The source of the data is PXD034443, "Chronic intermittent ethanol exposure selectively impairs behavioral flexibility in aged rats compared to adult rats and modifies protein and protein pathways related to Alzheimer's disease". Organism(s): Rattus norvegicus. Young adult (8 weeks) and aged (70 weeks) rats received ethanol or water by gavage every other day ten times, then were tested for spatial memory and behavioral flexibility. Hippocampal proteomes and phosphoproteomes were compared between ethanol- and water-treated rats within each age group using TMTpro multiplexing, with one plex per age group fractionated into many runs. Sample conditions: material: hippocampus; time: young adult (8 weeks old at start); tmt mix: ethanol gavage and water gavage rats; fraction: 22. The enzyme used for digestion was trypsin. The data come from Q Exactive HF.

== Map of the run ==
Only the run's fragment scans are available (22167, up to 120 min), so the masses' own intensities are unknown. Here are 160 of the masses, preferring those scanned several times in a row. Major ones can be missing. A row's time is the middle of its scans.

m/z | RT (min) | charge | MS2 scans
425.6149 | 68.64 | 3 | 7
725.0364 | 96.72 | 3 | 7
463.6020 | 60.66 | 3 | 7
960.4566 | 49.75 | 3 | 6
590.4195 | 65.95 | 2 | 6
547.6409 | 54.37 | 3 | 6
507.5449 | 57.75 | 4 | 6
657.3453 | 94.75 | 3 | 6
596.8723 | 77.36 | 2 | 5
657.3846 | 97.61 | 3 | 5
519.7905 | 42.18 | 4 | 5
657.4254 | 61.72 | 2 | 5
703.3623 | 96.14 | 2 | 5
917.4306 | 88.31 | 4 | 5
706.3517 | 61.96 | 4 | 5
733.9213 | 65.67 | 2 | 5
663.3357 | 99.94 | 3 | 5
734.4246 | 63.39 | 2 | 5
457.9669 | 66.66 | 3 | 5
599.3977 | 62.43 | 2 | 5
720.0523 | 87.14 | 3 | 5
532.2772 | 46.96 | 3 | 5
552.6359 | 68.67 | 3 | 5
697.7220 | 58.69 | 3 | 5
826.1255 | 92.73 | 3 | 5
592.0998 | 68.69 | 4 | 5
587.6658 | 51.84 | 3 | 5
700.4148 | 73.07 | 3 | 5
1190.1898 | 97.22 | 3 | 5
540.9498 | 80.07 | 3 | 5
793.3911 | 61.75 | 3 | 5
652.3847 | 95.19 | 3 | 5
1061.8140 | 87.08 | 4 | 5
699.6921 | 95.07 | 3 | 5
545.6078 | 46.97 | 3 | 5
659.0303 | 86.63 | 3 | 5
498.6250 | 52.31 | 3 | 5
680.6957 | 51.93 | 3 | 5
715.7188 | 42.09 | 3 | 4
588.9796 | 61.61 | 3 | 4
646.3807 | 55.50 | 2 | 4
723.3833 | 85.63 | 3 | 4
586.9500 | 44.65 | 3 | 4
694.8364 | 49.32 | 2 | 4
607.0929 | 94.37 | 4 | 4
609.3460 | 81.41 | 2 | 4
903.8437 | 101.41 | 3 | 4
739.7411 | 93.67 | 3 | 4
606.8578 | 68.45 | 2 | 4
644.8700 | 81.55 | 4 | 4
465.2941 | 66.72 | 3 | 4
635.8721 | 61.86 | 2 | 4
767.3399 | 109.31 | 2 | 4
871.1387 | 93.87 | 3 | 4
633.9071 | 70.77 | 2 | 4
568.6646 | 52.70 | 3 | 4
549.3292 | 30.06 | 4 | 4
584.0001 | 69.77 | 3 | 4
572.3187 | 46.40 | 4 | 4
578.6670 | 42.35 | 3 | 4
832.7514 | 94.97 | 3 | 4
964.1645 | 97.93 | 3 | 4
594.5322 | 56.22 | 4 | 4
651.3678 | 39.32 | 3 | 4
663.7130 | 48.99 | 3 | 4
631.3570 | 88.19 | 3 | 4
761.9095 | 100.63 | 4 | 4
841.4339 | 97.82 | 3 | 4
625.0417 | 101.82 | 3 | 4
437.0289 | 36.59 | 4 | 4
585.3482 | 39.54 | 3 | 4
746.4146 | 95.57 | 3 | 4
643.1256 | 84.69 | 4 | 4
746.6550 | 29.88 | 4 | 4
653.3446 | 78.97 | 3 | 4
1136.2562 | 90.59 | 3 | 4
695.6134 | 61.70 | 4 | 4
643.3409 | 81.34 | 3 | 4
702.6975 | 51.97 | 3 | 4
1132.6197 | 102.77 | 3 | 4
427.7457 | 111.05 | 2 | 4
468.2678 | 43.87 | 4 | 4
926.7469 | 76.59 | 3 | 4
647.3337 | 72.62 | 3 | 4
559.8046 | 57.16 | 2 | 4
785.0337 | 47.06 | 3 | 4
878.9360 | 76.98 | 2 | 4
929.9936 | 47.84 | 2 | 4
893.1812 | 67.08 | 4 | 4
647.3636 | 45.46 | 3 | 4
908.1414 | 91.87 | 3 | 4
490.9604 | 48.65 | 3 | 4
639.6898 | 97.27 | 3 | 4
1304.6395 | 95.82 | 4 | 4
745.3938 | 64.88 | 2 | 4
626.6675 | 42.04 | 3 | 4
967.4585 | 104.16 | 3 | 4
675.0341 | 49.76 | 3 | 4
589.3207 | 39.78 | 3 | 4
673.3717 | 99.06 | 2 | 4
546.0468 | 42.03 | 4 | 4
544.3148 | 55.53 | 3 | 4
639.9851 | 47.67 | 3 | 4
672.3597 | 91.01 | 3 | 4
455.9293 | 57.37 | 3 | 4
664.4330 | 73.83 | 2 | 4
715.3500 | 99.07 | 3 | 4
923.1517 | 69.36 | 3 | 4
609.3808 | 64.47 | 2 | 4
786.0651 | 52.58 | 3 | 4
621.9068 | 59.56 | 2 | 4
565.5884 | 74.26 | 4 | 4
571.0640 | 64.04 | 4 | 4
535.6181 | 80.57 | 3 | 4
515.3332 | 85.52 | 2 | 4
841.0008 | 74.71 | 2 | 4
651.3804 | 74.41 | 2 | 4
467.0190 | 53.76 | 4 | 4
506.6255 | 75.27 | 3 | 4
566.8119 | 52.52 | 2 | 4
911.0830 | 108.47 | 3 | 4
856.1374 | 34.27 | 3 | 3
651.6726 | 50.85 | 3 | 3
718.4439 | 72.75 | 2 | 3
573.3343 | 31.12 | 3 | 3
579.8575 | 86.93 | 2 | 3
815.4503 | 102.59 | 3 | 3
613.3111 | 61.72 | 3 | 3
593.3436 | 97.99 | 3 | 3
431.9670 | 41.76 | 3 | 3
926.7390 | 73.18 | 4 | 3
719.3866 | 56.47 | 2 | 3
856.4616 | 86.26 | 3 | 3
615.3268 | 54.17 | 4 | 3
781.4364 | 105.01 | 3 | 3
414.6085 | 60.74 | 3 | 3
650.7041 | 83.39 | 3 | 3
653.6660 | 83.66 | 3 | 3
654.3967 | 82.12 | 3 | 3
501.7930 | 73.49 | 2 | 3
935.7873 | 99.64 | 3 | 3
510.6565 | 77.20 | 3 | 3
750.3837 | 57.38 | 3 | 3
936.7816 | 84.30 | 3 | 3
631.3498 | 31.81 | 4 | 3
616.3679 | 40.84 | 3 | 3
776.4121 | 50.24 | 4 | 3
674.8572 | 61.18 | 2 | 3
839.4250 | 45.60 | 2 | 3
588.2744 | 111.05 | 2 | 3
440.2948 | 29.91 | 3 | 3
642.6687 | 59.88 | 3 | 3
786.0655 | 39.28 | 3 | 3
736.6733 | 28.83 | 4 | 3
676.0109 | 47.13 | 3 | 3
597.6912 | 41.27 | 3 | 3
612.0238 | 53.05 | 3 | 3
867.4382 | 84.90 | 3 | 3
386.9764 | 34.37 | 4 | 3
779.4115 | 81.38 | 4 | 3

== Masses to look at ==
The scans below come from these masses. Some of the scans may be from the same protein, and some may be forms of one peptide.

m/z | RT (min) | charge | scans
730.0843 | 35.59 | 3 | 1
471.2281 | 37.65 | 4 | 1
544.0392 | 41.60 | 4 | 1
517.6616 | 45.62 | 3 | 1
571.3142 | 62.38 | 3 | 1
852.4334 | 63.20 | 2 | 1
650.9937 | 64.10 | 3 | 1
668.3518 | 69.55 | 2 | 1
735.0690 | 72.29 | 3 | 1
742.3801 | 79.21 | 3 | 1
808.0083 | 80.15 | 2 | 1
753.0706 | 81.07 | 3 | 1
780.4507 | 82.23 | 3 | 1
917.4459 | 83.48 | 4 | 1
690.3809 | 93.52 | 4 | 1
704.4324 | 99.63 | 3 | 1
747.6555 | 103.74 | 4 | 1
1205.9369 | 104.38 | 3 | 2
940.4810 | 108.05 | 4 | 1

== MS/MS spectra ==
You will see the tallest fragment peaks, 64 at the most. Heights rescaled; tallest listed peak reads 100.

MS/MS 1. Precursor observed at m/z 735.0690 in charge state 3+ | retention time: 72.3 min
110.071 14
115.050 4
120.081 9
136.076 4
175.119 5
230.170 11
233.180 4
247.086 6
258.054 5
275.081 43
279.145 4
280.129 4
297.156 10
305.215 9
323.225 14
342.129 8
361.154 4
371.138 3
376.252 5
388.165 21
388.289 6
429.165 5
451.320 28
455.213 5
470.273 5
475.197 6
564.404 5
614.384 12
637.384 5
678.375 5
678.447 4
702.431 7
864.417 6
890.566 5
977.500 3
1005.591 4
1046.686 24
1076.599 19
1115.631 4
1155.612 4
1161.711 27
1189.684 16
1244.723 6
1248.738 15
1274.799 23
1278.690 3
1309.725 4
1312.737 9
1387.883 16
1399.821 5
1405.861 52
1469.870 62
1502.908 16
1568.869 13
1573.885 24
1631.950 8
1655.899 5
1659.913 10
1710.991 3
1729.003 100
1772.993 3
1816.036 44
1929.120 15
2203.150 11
Peak assignments:
136.076	imm Y
247.086	a2
258.054	b2-NH3
275.081	b2
305.215	tag ion
342.129	internal-PED
361.154	internal-C[+57.0215]LS
371.138	b3-NH3
388.165	b3
451.320	y1
455.213	internal-PEDI
475.197	b4
614.384	y2
1046.686	y3
1161.711	y4
1274.799	y5
1387.883	y6
1502.908	y7
1631.950	y8
1710.991	y9-H2O
1729.003	y9
1816.036	y10
1929.120	y11
Call: NC[+57.0215]LSPEDIIDK[+304.2071]YK[+304.2071]
Certainty: confident
From: Trafficking protein particle complex subunit 9 (Trappc9, E9PU02)

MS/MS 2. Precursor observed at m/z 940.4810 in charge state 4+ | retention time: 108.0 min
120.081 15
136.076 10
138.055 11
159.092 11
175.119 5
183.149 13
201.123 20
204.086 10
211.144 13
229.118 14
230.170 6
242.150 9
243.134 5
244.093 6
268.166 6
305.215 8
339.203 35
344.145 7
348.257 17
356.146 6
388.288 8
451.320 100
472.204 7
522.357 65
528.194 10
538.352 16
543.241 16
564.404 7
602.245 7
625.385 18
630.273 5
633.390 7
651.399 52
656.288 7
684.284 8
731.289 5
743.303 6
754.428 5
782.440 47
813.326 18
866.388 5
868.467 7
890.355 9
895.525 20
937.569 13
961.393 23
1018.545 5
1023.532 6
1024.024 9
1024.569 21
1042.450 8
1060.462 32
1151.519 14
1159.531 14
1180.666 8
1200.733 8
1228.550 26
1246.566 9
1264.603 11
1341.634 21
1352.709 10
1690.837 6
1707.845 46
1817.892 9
Peak assignments:
183.149	internal-LP-CO
201.123	a2
211.144	internal-LP
229.118	b2
242.150	internal-LQ
243.134	internal-EL
244.093	internal-DQ
268.166	internal-GLP
305.215	tag ion
339.203	internal-PLQ
344.145	b3
356.146	internal-PEE
451.320	y1
472.204	b4
522.357	y2
528.194	internal-PEEGD
543.241	b5
630.273	b6
633.390	y3-H2O
651.399	y3
743.303	b7-H2O
782.440	y4
890.355	b8
895.525	y5
961.393	b9
1023.532	y16^2+
1024.569	y6
1042.450	b10-H2O
1060.462	b10
1159.531	b11
1180.666	y8
1228.550	b12-H2O
1246.566	b12
1341.634	b13-H2O
1352.709	y10
1707.845	y13
1817.892	y14-H2O
Call: DLDQASMEAVVSLLAGLPLQPEEGDGVELMEAK[+304.2071]
Certainty: confident
From: Neurofibromin (Nf1, P97526)

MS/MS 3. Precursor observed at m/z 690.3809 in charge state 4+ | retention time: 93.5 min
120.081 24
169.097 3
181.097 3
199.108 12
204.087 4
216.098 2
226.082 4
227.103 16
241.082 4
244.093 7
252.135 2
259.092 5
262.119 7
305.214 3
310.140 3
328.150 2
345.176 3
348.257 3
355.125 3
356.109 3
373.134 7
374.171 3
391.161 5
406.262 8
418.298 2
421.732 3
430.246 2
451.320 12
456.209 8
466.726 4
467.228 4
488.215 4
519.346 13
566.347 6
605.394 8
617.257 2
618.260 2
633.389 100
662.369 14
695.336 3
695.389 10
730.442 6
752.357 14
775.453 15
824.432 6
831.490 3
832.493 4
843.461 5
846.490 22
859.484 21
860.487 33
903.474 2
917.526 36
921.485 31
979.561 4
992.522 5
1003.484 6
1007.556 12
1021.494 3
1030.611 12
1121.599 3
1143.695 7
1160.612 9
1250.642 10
Peak assignments:
305.214	tag ion
310.140	internal-PTE-H2O
328.150	internal-PTE
418.298	b1
451.320	y1
456.209	internal-PTEQ
519.346	a2
566.347	y2
662.369	b3
695.389	y3
775.453	b4
824.432	y4
846.490	b5
903.474	y5-H2O
917.526	b6
921.485	y5
992.522	y6
1030.611	b7
1143.695	b8
1160.612	y8
Call: [+304.2071]-IEDLAAILPTEQPAAPEEDK[+304.2071]
Certainty: confident
From: (E3-independent) E2 ubiquitin-conjugating enzyme (Ube2o, A0A8I6A0W6)

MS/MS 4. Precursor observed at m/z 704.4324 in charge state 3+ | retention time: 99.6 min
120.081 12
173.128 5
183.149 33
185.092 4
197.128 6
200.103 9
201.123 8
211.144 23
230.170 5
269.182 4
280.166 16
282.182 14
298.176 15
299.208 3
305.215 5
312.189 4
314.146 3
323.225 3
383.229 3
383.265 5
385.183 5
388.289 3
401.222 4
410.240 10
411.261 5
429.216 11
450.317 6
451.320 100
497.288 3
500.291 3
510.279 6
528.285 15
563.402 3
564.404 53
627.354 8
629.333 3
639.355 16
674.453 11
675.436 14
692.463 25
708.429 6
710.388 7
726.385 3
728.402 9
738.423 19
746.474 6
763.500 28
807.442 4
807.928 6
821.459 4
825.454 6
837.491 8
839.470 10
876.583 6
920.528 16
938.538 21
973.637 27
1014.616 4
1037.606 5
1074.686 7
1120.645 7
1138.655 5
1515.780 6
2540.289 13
Peak assignments:
173.128	a2
183.149	internal-PL-CO
185.092	internal-SP
200.103	internal-AQ
201.123	b2
211.144	internal-PL
280.166	b3-H2O
282.182	internal-PLA
298.176	b3
305.215	tag ion
312.189	internal-TPL
383.229	internal-TPLA
383.265	a4
410.240	internal-PLAQ
411.261	b4
429.216	internal-PSLM
451.320	y1
528.285	internal-PSLMV
564.404	y2
627.354	internal-PSLMVV
639.355	internal-PLPSLM
674.453	y3-H2O
675.436	y3-NH3
692.463	y3
708.429	b7
746.474	y4-NH3
763.500	y4
821.459	b8-H2O
839.470	b8
876.583	y5
920.528	b9-H2O
938.538	b9
973.637	y6
1037.606	b10
1074.686	y7
1120.645	b11-H2O
1138.655	b11
Call: LSPLPSLMVVTPLAQIK[+304.2071]
Certainty: confident
From: BCAS3 microtubule associated cell migration factor (Bcas3, A0A8I6GK77)

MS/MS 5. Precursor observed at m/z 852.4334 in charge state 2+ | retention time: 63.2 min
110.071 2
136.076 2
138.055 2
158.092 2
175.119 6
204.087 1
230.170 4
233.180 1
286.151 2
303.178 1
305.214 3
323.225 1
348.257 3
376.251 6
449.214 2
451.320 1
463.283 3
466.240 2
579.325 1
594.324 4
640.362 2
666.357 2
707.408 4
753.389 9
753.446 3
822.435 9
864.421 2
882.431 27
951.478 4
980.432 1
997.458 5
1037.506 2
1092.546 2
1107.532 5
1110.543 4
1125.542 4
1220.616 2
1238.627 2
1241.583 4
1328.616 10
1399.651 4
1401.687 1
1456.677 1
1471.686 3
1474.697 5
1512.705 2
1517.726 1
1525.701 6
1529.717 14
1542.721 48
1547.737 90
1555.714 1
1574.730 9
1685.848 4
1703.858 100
Peak assignments:
136.076	imm Y
158.092	y1-NH3
175.119	y1
286.151	y3-NH3
303.178	y3
305.214	tag ion
348.257	a1
376.251	b1
449.214	y4-NH3
463.283	b2
466.240	y4
579.325	y5
594.324	b3
666.357	y6
707.408	b4
753.389	y7
822.435	b5
864.421	y8-H2O
882.431	y8
951.478	b6
980.432	y9-NH3
997.458	y9
1107.532	b8-H2O
1110.543	y10
1125.542	b8
1220.616	b9-H2O
1238.627	b9
1241.583	y11
1328.616	y12
1401.687	b10
1703.858	p
Call: [+304.2071]-ASMLDESSLYGAR
Certainty: confident
From: LRR binding FLII interacting protein 1 (Lrrfip1, A0A8I6A6Y5)

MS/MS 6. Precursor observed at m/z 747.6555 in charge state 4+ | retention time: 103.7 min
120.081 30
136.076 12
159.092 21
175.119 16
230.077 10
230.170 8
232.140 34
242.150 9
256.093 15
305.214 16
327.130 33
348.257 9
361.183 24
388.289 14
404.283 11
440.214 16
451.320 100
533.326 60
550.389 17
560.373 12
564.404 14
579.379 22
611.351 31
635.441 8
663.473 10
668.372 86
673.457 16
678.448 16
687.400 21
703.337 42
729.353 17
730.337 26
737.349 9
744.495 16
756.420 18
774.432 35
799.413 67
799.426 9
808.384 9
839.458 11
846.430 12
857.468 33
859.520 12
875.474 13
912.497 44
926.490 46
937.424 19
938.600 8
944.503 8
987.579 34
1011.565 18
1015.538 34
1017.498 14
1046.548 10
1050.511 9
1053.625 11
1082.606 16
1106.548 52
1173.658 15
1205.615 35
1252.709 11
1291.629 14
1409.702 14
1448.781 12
Peak assignments:
120.081	imm F
242.150	internal-GLA
305.214	tag ion
404.283	b1
451.320	y1
533.326	b2
611.351	y2
668.372	y3
687.400	b4
756.420	b5-H2O
774.432	b5
799.413	y4
857.468	b6-H2O
875.474	b6
912.497	y5
1011.565	y6
1017.498	b7-H2O
1082.606	y7
1106.548	b8
1205.615	b9
1252.709	y9
1409.702	b11
1448.781	y12-NH3
Call: [+304.2071]-VEPGSTC[+57.0215]AVFGLGGVGLAVIMGC[+57.0215]K[+304.2071]
Certainty: confident
From: Alcohol dehydrogenase class-3 (Adh5, P12711)

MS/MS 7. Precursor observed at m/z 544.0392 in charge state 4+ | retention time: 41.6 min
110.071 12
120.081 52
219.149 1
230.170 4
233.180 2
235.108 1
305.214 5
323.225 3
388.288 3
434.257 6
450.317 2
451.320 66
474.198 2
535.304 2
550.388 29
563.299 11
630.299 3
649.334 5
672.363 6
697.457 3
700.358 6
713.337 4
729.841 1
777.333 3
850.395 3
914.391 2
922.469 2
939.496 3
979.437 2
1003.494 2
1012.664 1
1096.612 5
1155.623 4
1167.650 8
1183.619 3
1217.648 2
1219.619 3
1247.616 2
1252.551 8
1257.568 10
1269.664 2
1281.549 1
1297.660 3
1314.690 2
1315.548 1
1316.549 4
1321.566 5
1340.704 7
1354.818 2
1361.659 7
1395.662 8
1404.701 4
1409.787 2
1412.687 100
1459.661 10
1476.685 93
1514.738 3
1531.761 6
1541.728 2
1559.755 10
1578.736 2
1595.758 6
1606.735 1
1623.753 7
Peak assignments:
110.071	imm H
120.081	imm F
305.214	tag ion
434.257	b1
451.320	y1
474.198	internal-PFND
535.304	a2
550.388	y2
563.299	b2
672.363	a3
697.457	y3
700.358	b3
729.841	b9-H2O^2+
939.496	b5-CH4SO
1003.494	b5
1183.619	b7-CH4SO
1219.619	a7
1247.616	b7
1297.660	b8-CH4SO
1361.659	b8
1409.787	y9-CH4SO
1412.687	b9-CH4SO
1459.661	b9-NH3
1476.685	b9
1559.755	b10-CH4SO
1595.758	a10
1606.735	b10-NH3
1623.753	b10
Call: [+304.2071]-EEHM[+15.9949]RPFNDFVK[+304.2071]
Certainty: confident
From: Neurofibromin (Nf1, P97526)

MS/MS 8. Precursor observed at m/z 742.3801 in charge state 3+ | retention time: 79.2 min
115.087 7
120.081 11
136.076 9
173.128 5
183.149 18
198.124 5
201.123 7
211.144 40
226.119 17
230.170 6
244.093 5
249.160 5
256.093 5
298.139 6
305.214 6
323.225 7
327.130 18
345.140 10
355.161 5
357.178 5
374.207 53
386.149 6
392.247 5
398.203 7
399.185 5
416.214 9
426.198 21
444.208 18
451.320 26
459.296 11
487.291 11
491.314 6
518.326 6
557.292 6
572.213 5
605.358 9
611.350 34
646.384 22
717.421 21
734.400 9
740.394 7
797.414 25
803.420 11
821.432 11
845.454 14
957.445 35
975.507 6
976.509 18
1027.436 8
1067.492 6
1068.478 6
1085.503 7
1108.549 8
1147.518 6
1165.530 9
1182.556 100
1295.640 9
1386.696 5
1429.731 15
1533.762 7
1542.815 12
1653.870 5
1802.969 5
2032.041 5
Peak assignments:
136.076	imm Y
173.128	internal-TV-CO
183.149	internal-IP-CO
198.124	internal-PQ-CO
201.123	internal-TV
211.144	internal-IP
226.119	internal-PQ
244.093	b3
305.214	tag ion
327.130	b4-H2O
345.140	b4
374.207	internal-PLY
386.149	internal-PQC[+57.0215]
416.214	a5
426.198	b5-H2O
444.208	b5
451.320	y1
487.291	internal-IPLY
557.292	b6
572.213	internal-PQC[+57.0215]GE
611.350	y2
740.394	y3
797.414	y4
957.445	y5
1067.492	y6-H2O
1068.478	y6-NH3
1085.503	y6
1165.530	y7-NH3
1182.556	y7
1295.640	y8
Call: AGDTVIPLYIPQC[+57.0215]GEC[+57.0215]K[+304.2071]
Certainty: confident
From: Alcohol dehydrogenase class-3 (Adh5, P12711)

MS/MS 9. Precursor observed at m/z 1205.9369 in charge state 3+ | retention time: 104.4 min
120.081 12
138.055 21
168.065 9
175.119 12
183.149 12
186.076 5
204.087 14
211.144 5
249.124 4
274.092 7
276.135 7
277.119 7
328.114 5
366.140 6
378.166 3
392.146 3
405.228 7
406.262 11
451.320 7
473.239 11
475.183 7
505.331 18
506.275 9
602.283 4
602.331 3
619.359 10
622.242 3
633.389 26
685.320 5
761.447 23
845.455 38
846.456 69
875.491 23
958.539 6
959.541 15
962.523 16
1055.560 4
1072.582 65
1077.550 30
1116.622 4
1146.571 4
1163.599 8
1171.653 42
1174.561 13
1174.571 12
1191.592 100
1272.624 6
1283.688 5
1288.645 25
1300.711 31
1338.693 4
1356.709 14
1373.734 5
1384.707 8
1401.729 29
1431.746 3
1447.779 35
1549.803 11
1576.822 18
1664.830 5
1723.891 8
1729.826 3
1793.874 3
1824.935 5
Peak assignments:
120.081	imm F
175.119	y1
183.149	internal-PI-CO
211.144	internal-PI
249.124	internal-TF
276.135	internal-FQ
277.119	internal-FE
378.166	internal-ETF
392.146	internal-FDE
405.228	y3
406.262	b1
473.239	internal-PIFD
505.331	b2
506.275	y4
602.283	internal-PIFDE
602.331	y5-NH3
619.359	y5
633.389	b3
761.447	b4
845.455	y7
875.491	b5
958.539	y8
962.523	b6
1055.560	y9-NH3
1072.582	y9
1077.550	b7
1163.599	a8
1171.653	y10
1174.561	b8-NH3
1191.592	b8
1288.645	b9
1373.734	a10
1384.707	b10-NH3
1401.729	b10
Call: [+304.2071]-TVQQNSDNPIFDETFEFQVNLPELTMVR
Certainty: confident
From: Inactive phospholipase C-like protein 1 (Plcl1, Q62688)

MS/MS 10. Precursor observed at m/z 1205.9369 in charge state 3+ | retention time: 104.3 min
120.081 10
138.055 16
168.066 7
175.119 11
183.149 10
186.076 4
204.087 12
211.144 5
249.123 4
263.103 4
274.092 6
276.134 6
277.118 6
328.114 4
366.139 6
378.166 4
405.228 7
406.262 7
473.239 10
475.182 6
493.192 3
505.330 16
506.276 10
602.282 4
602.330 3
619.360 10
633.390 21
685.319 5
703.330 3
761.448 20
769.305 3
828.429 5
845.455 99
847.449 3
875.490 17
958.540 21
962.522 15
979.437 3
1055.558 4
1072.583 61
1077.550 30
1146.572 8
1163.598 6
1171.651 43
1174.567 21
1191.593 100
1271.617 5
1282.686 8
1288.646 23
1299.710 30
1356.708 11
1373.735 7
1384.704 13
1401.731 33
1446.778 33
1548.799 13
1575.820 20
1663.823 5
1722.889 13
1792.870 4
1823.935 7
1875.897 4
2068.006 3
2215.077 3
The same precursor as scan 9 and at about the same time. Shared peaks include scan 9's y1, y3, y4, y5, y7, y8, y9 and y10.
Peak assignments:
120.081	imm F
175.119	y1
183.149	internal-PI-CO
211.144	internal-PI
249.123	internal-TF
263.103	internal-FD
276.134	internal-FQ
277.118	internal-FE
378.166	internal-ETF
405.228	y3
406.262	b1
473.239	internal-PIFD
493.192	internal-FDET
505.330	b2
506.276	y4
602.282	internal-PIFDE
602.330	y5-NH3
619.360	y5
633.390	b3
703.330	internal-PIFDET
761.448	b4
828.429	y7-NH3
845.455	y7
875.490	b5
958.540	y8
962.522	b6
1055.558	y9-NH3
1072.583	y9
1077.550	b7
1163.598	a8
1171.651	y10
1174.567	b8-NH3
1191.593	b8
1271.617	b9-NH3
1282.686	y11-NH3
1288.646	b9
1299.710	y11
1373.735	a10
1384.704	b10-NH3
1401.731	b10
1446.778	y12
1548.799	b11
1575.820	y13
1663.823	b12
1722.889	y14
1792.870	b13
1823.935	y15
1875.897	b14-H2O
2068.006	y17
2215.077	y18
Call: [+304.2071]-TVQQNSDNPIFDETFEFQVNLPELTMVR
Certainty: confident
From: Inactive phospholipase C-like protein 1 (Plcl1, Q62688)

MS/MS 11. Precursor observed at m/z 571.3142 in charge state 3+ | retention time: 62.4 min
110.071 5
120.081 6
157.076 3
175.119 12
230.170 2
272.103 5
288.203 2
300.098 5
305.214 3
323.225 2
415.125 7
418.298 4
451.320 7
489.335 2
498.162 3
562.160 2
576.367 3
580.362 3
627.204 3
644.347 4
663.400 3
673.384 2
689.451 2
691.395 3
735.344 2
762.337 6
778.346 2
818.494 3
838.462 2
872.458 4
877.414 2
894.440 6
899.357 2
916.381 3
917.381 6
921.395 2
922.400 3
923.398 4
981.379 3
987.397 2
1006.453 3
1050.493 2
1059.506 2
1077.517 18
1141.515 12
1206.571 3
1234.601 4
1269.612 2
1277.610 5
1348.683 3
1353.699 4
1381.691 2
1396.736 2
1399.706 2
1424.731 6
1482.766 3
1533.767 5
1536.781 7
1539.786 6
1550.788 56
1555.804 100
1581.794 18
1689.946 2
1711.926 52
Peak assignments:
175.119	y1
288.203	y2
305.214	tag ion
418.298	b1
489.335	b2
576.367	b3
644.347	y5
689.451	b4
872.458	y7
1006.453	y8-NH3
1206.571	y10-NH3
1277.610	y11-NH3
1396.736	a10
1424.731	b10
1711.926	p
Call: [+304.2071]-IASLEVENQNLR and a sodium ion in place of a proton (+21.982 Da), position not fixed by the fragments
Certainty: tentative
From: Elongation factor 1-delta (Eef1d, Q68FR9), if the peptide is right

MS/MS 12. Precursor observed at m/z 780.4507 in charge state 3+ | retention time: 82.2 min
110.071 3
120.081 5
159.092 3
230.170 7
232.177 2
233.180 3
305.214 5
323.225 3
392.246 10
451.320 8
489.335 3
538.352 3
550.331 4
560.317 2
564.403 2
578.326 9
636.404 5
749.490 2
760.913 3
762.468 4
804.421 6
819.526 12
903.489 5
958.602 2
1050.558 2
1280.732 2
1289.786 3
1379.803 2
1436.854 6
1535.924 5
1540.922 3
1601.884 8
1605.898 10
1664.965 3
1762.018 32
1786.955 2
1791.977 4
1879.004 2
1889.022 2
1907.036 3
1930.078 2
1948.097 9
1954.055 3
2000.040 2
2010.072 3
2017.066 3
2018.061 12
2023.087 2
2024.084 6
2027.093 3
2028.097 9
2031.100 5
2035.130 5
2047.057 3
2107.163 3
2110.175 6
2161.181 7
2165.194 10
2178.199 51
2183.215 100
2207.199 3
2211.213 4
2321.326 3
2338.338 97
Peak assignments:
120.081	imm F
159.092	imm W
305.214	tag ion
392.246	b1
451.320	y1
550.331	a2
560.317	b2-H2O
564.403	y2
578.326	b2
760.913	b10^2+
804.421	b4
819.526	y5
903.489	b5
958.602	y6-NH3
1050.558	b6
1289.786	y9
1436.854	y10
1535.924	y11
1664.965	y12
1762.018	y13
1889.022	b14
1930.078	y14-H2O
1948.097	y14
Call: [+304.2071]-SWPEVFSNLRPSALK[+304.2071]
Certainty: confident
From: Similar to 3110080A02Rik protein (Predicted) (Ttpal, A6JX39)

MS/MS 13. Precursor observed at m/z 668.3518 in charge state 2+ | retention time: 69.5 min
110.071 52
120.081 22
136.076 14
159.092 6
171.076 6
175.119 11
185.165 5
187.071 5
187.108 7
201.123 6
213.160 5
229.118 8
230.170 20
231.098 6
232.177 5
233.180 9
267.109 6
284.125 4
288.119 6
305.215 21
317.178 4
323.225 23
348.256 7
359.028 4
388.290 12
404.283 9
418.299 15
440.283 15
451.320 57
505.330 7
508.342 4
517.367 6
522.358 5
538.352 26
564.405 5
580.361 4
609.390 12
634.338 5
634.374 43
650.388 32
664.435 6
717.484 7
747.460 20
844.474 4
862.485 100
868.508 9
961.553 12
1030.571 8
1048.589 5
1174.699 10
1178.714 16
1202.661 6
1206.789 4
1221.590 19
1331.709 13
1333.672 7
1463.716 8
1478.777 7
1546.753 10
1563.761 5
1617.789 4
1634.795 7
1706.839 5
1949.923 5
Peak assignments:
288.119	y3
305.215	tag ion
505.330	b2
634.374	b3
747.460	b4
844.474	b5-H2O
862.485	b5
961.553	b6
1030.571	b7-H2O
1048.589	b7
Call: [+304.2071]-SIELDVSDGP
Certainty: confident
From: Inactive phospholipase C-like protein 1 (Plcl1, Q62688)

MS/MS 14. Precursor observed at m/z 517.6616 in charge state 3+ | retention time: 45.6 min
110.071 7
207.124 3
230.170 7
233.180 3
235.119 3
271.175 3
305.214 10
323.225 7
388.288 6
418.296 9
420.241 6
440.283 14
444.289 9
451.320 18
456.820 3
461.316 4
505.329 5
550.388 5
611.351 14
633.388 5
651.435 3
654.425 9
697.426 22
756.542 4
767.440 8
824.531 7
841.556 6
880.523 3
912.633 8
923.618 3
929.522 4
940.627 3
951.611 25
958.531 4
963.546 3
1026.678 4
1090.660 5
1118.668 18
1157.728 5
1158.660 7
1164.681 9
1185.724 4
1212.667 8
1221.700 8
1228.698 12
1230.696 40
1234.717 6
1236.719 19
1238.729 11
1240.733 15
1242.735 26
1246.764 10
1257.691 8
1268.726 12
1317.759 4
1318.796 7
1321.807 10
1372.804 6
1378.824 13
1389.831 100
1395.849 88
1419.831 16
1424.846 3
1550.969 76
Peak assignments:
271.175	b2-NH3^2+
305.214	tag ion
451.320	y1
461.316	b1
611.351	y2
654.425	b3-NH3
767.440	y4
824.531	b5-NH3
841.556	b5
880.523	y5
912.633	a6
940.627	b6
1090.660	y7
1550.969	p
Call: [+304.2071]-RPLLGVC[+57.0215]K[+304.2071]
Certainty: fairly confident
From: BCAS3 microtubule associated cell migration factor (Bcas3, A0A8I6GK77)

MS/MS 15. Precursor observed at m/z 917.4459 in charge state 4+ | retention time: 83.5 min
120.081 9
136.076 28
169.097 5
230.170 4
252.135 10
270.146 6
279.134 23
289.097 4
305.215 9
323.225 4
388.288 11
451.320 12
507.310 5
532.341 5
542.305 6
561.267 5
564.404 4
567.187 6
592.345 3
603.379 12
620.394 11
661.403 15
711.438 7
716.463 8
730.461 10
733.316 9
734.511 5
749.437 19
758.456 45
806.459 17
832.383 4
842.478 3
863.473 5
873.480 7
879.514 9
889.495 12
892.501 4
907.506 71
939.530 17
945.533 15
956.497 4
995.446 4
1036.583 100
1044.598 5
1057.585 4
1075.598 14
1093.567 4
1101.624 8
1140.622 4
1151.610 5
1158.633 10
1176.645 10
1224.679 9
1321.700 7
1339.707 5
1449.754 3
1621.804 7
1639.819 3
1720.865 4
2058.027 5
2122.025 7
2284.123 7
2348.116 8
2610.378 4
Peak assignments:
136.076	imm Y
169.097	internal-PA
252.135	internal-TPA-H2O
270.146	internal-TPA
279.134	y2
289.097	internal-C[+57.0215]AG
305.215	tag ion
507.310	b2
561.267	internal-PATYQ
620.394	b3
661.403	internal-PMK[+304.2071]
711.438	y3
749.437	b4
758.456	internal-PPMK[+304.2071]
806.459	b5
842.478	y4
879.514	a6
889.495	b6-H2O
907.506	b6
939.530	y5
1036.583	y6
1057.585	b8-H2O
1075.598	b8
1151.610	y7
1158.633	b9-H2O
1176.645	b9
1321.700	b10-H2O
1339.707	b10
1449.754	b11-H2O
1621.804	b13-H2O
1639.819	b13
1720.865	b14-H2O
Call: [+304.2071]-TTLEGTPATYQGDVYYC[+57.0215]AGYDPPMK[+304.2071]PY
Certainty: confident
From: Heme-binding protein 1 (Hebp1, A0A9K3Y6Z3)

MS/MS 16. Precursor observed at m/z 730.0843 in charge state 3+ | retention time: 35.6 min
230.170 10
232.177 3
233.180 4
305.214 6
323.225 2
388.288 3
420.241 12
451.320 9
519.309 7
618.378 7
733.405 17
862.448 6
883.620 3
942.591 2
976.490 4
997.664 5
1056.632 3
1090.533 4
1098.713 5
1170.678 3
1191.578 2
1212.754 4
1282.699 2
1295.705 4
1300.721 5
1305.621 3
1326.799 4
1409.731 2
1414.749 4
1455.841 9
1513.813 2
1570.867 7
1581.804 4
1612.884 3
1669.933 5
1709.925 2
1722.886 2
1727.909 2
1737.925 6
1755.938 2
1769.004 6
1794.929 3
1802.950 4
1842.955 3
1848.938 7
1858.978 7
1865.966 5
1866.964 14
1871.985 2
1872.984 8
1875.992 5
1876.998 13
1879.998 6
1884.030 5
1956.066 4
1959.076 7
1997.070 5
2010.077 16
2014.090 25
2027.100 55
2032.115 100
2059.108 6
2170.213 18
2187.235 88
Peak assignments:
305.214	tag ion
420.241	b1
451.320	y1
519.309	b2
618.378	b3
733.405	b4
862.448	b5
883.620	y2
976.490	b6
997.664	y3
1090.533	b7
1098.713	y4
1191.578	b8
1212.754	y5
1305.621	b9
1326.799	y6
1455.841	y7
1570.867	y8
1669.933	y9
1709.925	a10
1737.925	b10
1769.004	y10
Call: [+304.2071]-DVVDENNTNK[+304.2071]K[+304.2071]
Certainty: confident
From: Neurofibromin (Nf1, P97526)

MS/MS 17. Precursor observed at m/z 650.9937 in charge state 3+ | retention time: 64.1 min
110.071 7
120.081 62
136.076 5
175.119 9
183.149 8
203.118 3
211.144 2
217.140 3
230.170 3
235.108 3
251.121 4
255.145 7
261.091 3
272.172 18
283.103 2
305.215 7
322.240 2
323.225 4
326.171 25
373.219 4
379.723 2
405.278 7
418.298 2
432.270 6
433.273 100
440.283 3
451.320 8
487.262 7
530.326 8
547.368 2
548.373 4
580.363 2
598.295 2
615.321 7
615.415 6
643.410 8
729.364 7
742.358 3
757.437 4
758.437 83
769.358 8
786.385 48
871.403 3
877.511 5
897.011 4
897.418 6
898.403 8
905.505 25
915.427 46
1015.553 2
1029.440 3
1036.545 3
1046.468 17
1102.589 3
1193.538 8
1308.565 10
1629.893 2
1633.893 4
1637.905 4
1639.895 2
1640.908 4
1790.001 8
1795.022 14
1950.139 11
Peak assignments:
120.081	imm F
175.119	y1
183.149	internal-PL-CO
211.144	internal-PL
255.145	y2-NH3
261.091	internal-ME
272.172	y2
305.215	tag ion
326.171	internal-PLD
373.219	y3
405.278	a1
433.273	b1
487.262	y4
530.326	b2
598.295	y5-NH3
615.321	y5
615.415	a3
643.410	b3
729.364	y6
758.437	b4
769.358	y7-NH3
786.385	y7
877.511	a5
897.418	y8-H2O
898.403	y8-NH3
905.505	b5
915.427	y8
1029.440	y9-NH3
1036.545	b6
1046.468	y9
1193.538	y10
1308.565	y11
Call: [+304.2071]-QPLDFMEGNQNTPR
Certainty: confident
From: Inactive phospholipase C-like protein 1 (Plcl1, Q62688)

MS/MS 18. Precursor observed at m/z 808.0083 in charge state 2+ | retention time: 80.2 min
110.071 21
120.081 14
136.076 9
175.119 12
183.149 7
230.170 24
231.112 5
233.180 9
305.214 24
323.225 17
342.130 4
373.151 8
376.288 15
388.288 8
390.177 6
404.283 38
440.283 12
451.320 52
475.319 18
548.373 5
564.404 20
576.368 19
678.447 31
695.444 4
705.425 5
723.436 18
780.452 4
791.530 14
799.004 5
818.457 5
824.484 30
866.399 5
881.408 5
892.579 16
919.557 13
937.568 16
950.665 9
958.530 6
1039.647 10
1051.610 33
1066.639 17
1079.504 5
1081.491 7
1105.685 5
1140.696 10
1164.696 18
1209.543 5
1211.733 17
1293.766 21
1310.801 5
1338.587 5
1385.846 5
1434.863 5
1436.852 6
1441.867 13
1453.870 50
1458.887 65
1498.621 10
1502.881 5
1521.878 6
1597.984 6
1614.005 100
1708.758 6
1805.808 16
Peak assignments:
120.081	imm F
305.214	tag ion
376.288	a1
404.283	b1
451.320	y1
475.319	b2
548.373	a3
564.404	y2
576.368	b3
678.447	y3
695.444	a4
705.425	b4-H2O
723.436	b4
791.530	y4
799.004	p-H2O^2+
824.484	b5
892.579	y5
919.557	b6-H2O
937.568	b6
1039.647	y6
1051.610	b7
1140.696	y7
1164.696	b8
1211.733	y8
Call: [+304.2071]-VATFTINIK[+304.2071]
Certainty: confident
From: Trafficking protein particle complex subunit 9 (Trappc9, E9PU02)

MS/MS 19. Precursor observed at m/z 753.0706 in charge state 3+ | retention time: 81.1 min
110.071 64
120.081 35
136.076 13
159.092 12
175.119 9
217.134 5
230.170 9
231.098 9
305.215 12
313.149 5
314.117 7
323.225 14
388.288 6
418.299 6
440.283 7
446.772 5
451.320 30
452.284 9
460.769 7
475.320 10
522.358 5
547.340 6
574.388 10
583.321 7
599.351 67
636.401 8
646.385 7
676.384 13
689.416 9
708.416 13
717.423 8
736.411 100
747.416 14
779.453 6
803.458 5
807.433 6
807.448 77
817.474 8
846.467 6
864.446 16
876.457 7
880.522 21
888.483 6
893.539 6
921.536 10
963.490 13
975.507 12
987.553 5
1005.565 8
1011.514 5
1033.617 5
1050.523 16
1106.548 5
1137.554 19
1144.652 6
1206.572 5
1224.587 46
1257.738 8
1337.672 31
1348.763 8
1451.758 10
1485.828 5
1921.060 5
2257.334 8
Peak assignments:
110.071	imm H
120.081	imm F
175.119	y1
305.215	tag ion
313.149	internal-PSQ
452.284	b1
460.769	b5^2+
583.321	y5-NH3
599.351	b2
708.416	a3
736.411	b3
747.416	y6
779.453	a4
807.448	b4
876.457	y7
963.490	y8
1033.617	b6
1050.523	y9
1137.554	y10
1206.572	y11-H2O
1224.587	y11
1337.672	y12
Call: [+304.2071]-FFHAIISSSSEFPSQLR
Certainty: confident
From: Neurofibromin (Nf1, P97526)

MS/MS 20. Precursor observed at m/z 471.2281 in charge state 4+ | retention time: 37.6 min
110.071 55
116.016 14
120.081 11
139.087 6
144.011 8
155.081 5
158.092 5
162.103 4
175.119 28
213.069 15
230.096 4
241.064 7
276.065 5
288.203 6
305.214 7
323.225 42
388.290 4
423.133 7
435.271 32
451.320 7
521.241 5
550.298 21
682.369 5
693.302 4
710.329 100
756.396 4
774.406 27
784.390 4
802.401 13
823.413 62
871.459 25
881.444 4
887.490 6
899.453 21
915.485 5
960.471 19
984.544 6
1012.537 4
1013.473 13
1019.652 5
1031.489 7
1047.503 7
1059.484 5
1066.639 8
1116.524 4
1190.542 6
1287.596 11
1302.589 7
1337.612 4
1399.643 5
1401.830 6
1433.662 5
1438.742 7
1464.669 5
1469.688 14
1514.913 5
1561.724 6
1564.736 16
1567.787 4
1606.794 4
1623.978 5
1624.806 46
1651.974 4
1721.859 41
Peak assignments:
110.071	imm H
120.081	imm F
155.081	internal-PG
158.092	y1-NH3
175.119	y1
276.065	internal-C[+57.0215]D
288.203	y2
305.214	tag ion
423.133	internal-C[+57.0215]DF
435.271	y3
521.241	b7-H2O^2+
550.298	y4
693.302	y5-NH3
710.329	y5
823.413	y6
960.471	y7
1031.489	a7
1047.503	y8
1059.484	b7
1116.524	y9-H2O
1302.589	y11-H2O
1399.643	y12-H2O
Call: [+304.2071]-C[+57.0215]PGESSHIC[+57.0215]DFIR
Certainty: confident
From: Palmitoyl-protein thioesterase 1 (Ppt1, P45479)

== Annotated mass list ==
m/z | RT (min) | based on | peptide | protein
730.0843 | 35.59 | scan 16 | [+304.2071]-DVVDENNTNK[+304.2071]K[+304.2071] | Nf1
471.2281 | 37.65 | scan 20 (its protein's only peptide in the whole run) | [+304.2071]-C[+57.0215]PGESSHIC[+57.0215]DFIR | Ppt1 (rests on one peptide)
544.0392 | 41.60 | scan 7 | [+304.2071]-EEHM[+15.9949]RPFNDFVK[+304.2071] | Nf1
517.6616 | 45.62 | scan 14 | [+304.2071]-RPLLGVC[+57.0215]K[+304.2071] | Bcas3
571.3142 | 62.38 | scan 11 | [+304.2071]-IASLEVENQNLR plus a sodium ion in place of a proton (+21.982 Da), site not determined (only a guess) | Eef1d, if the peptide is right
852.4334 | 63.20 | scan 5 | [+304.2071]-ASMLDESSLYGAR | Lrrfip1
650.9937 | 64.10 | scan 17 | [+304.2071]-QPLDFMEGNQNTPR | Plcl1
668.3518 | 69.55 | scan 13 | [+304.2071]-SIELDVSDGP | Plcl1
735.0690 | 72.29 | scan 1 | NC[+57.0215]LSPEDIIDK[+304.2071]YK[+304.2071] | Trappc9
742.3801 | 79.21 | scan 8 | AGDTVIPLYIPQC[+57.0215]GEC[+57.0215]K[+304.2071] | Adh5
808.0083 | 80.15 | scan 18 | [+304.2071]-VATFTINIK[+304.2071] | Trappc9
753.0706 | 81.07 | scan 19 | [+304.2071]-FFHAIISSSSEFPSQLR | Nf1
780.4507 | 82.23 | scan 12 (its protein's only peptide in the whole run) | [+304.2071]-SWPEVFSNLRPSALK[+304.2071] | Ttpal (rests on one peptide)
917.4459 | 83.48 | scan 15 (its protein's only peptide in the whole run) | [+304.2071]-TTLEGTPATYQGDVYYC[+57.0215]AGYDPPMK[+304.2071]PY | Hebp1 (rests on one peptide)
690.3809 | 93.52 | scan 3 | [+304.2071]-IEDLAAILPTEQPAAPEEDK[+304.2071] | Ube2o
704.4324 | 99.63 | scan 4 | LSPLPSLMVVTPLAQIK[+304.2071] | Bcas3
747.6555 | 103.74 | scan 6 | [+304.2071]-VEPGSTC[+57.0215]AVFGLGGVGLAVIMGC[+57.0215]K[+304.2071] | Adh5
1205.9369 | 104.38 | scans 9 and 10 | [+304.2071]-TVQQNSDNPIFDETFEFQVNLPELTMVR | Plcl1
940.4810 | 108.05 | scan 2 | DLDQASMEAVVSLLAGLPLQPEEGDGVELMEAK[+304.2071] | Nf1

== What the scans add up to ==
- Scans 1 and 18: 2 peptides of Trafficking protein particle complex subunit 9 (Trappc9, E9PU02). These scans cover residues 307-319 and 776-784 of its 1139 residues.
- Scans 2, 7, 16 and 19: 4 peptides of Neurofibromin (Nf1, P97526). These scans cover residues 287-297, 1069-1101, 1348-1364 and 1439-1450 of its 2820 residues.
- Scans 4 and 14: 2 peptides of BCAS3 microtubule associated cell migration factor (Bcas3, A0A8I6GK77). These scans cover residues 146-153 and 517-533 of its 1009 residues.
- Scans 6 and 8: 2 peptides of Alcohol dehydrogenase class-3 (Adh5, P12711). These scans cover residues 85-101 and 189-212 of its 374 residues.
- Scans 9, 10, 13 and 17: 3 peptides of Inactive phospholipase C-like protein 1 (Plcl1, Q62688). These scans cover residues 228-241, 442-451 and 769-796 of its 1096 residues.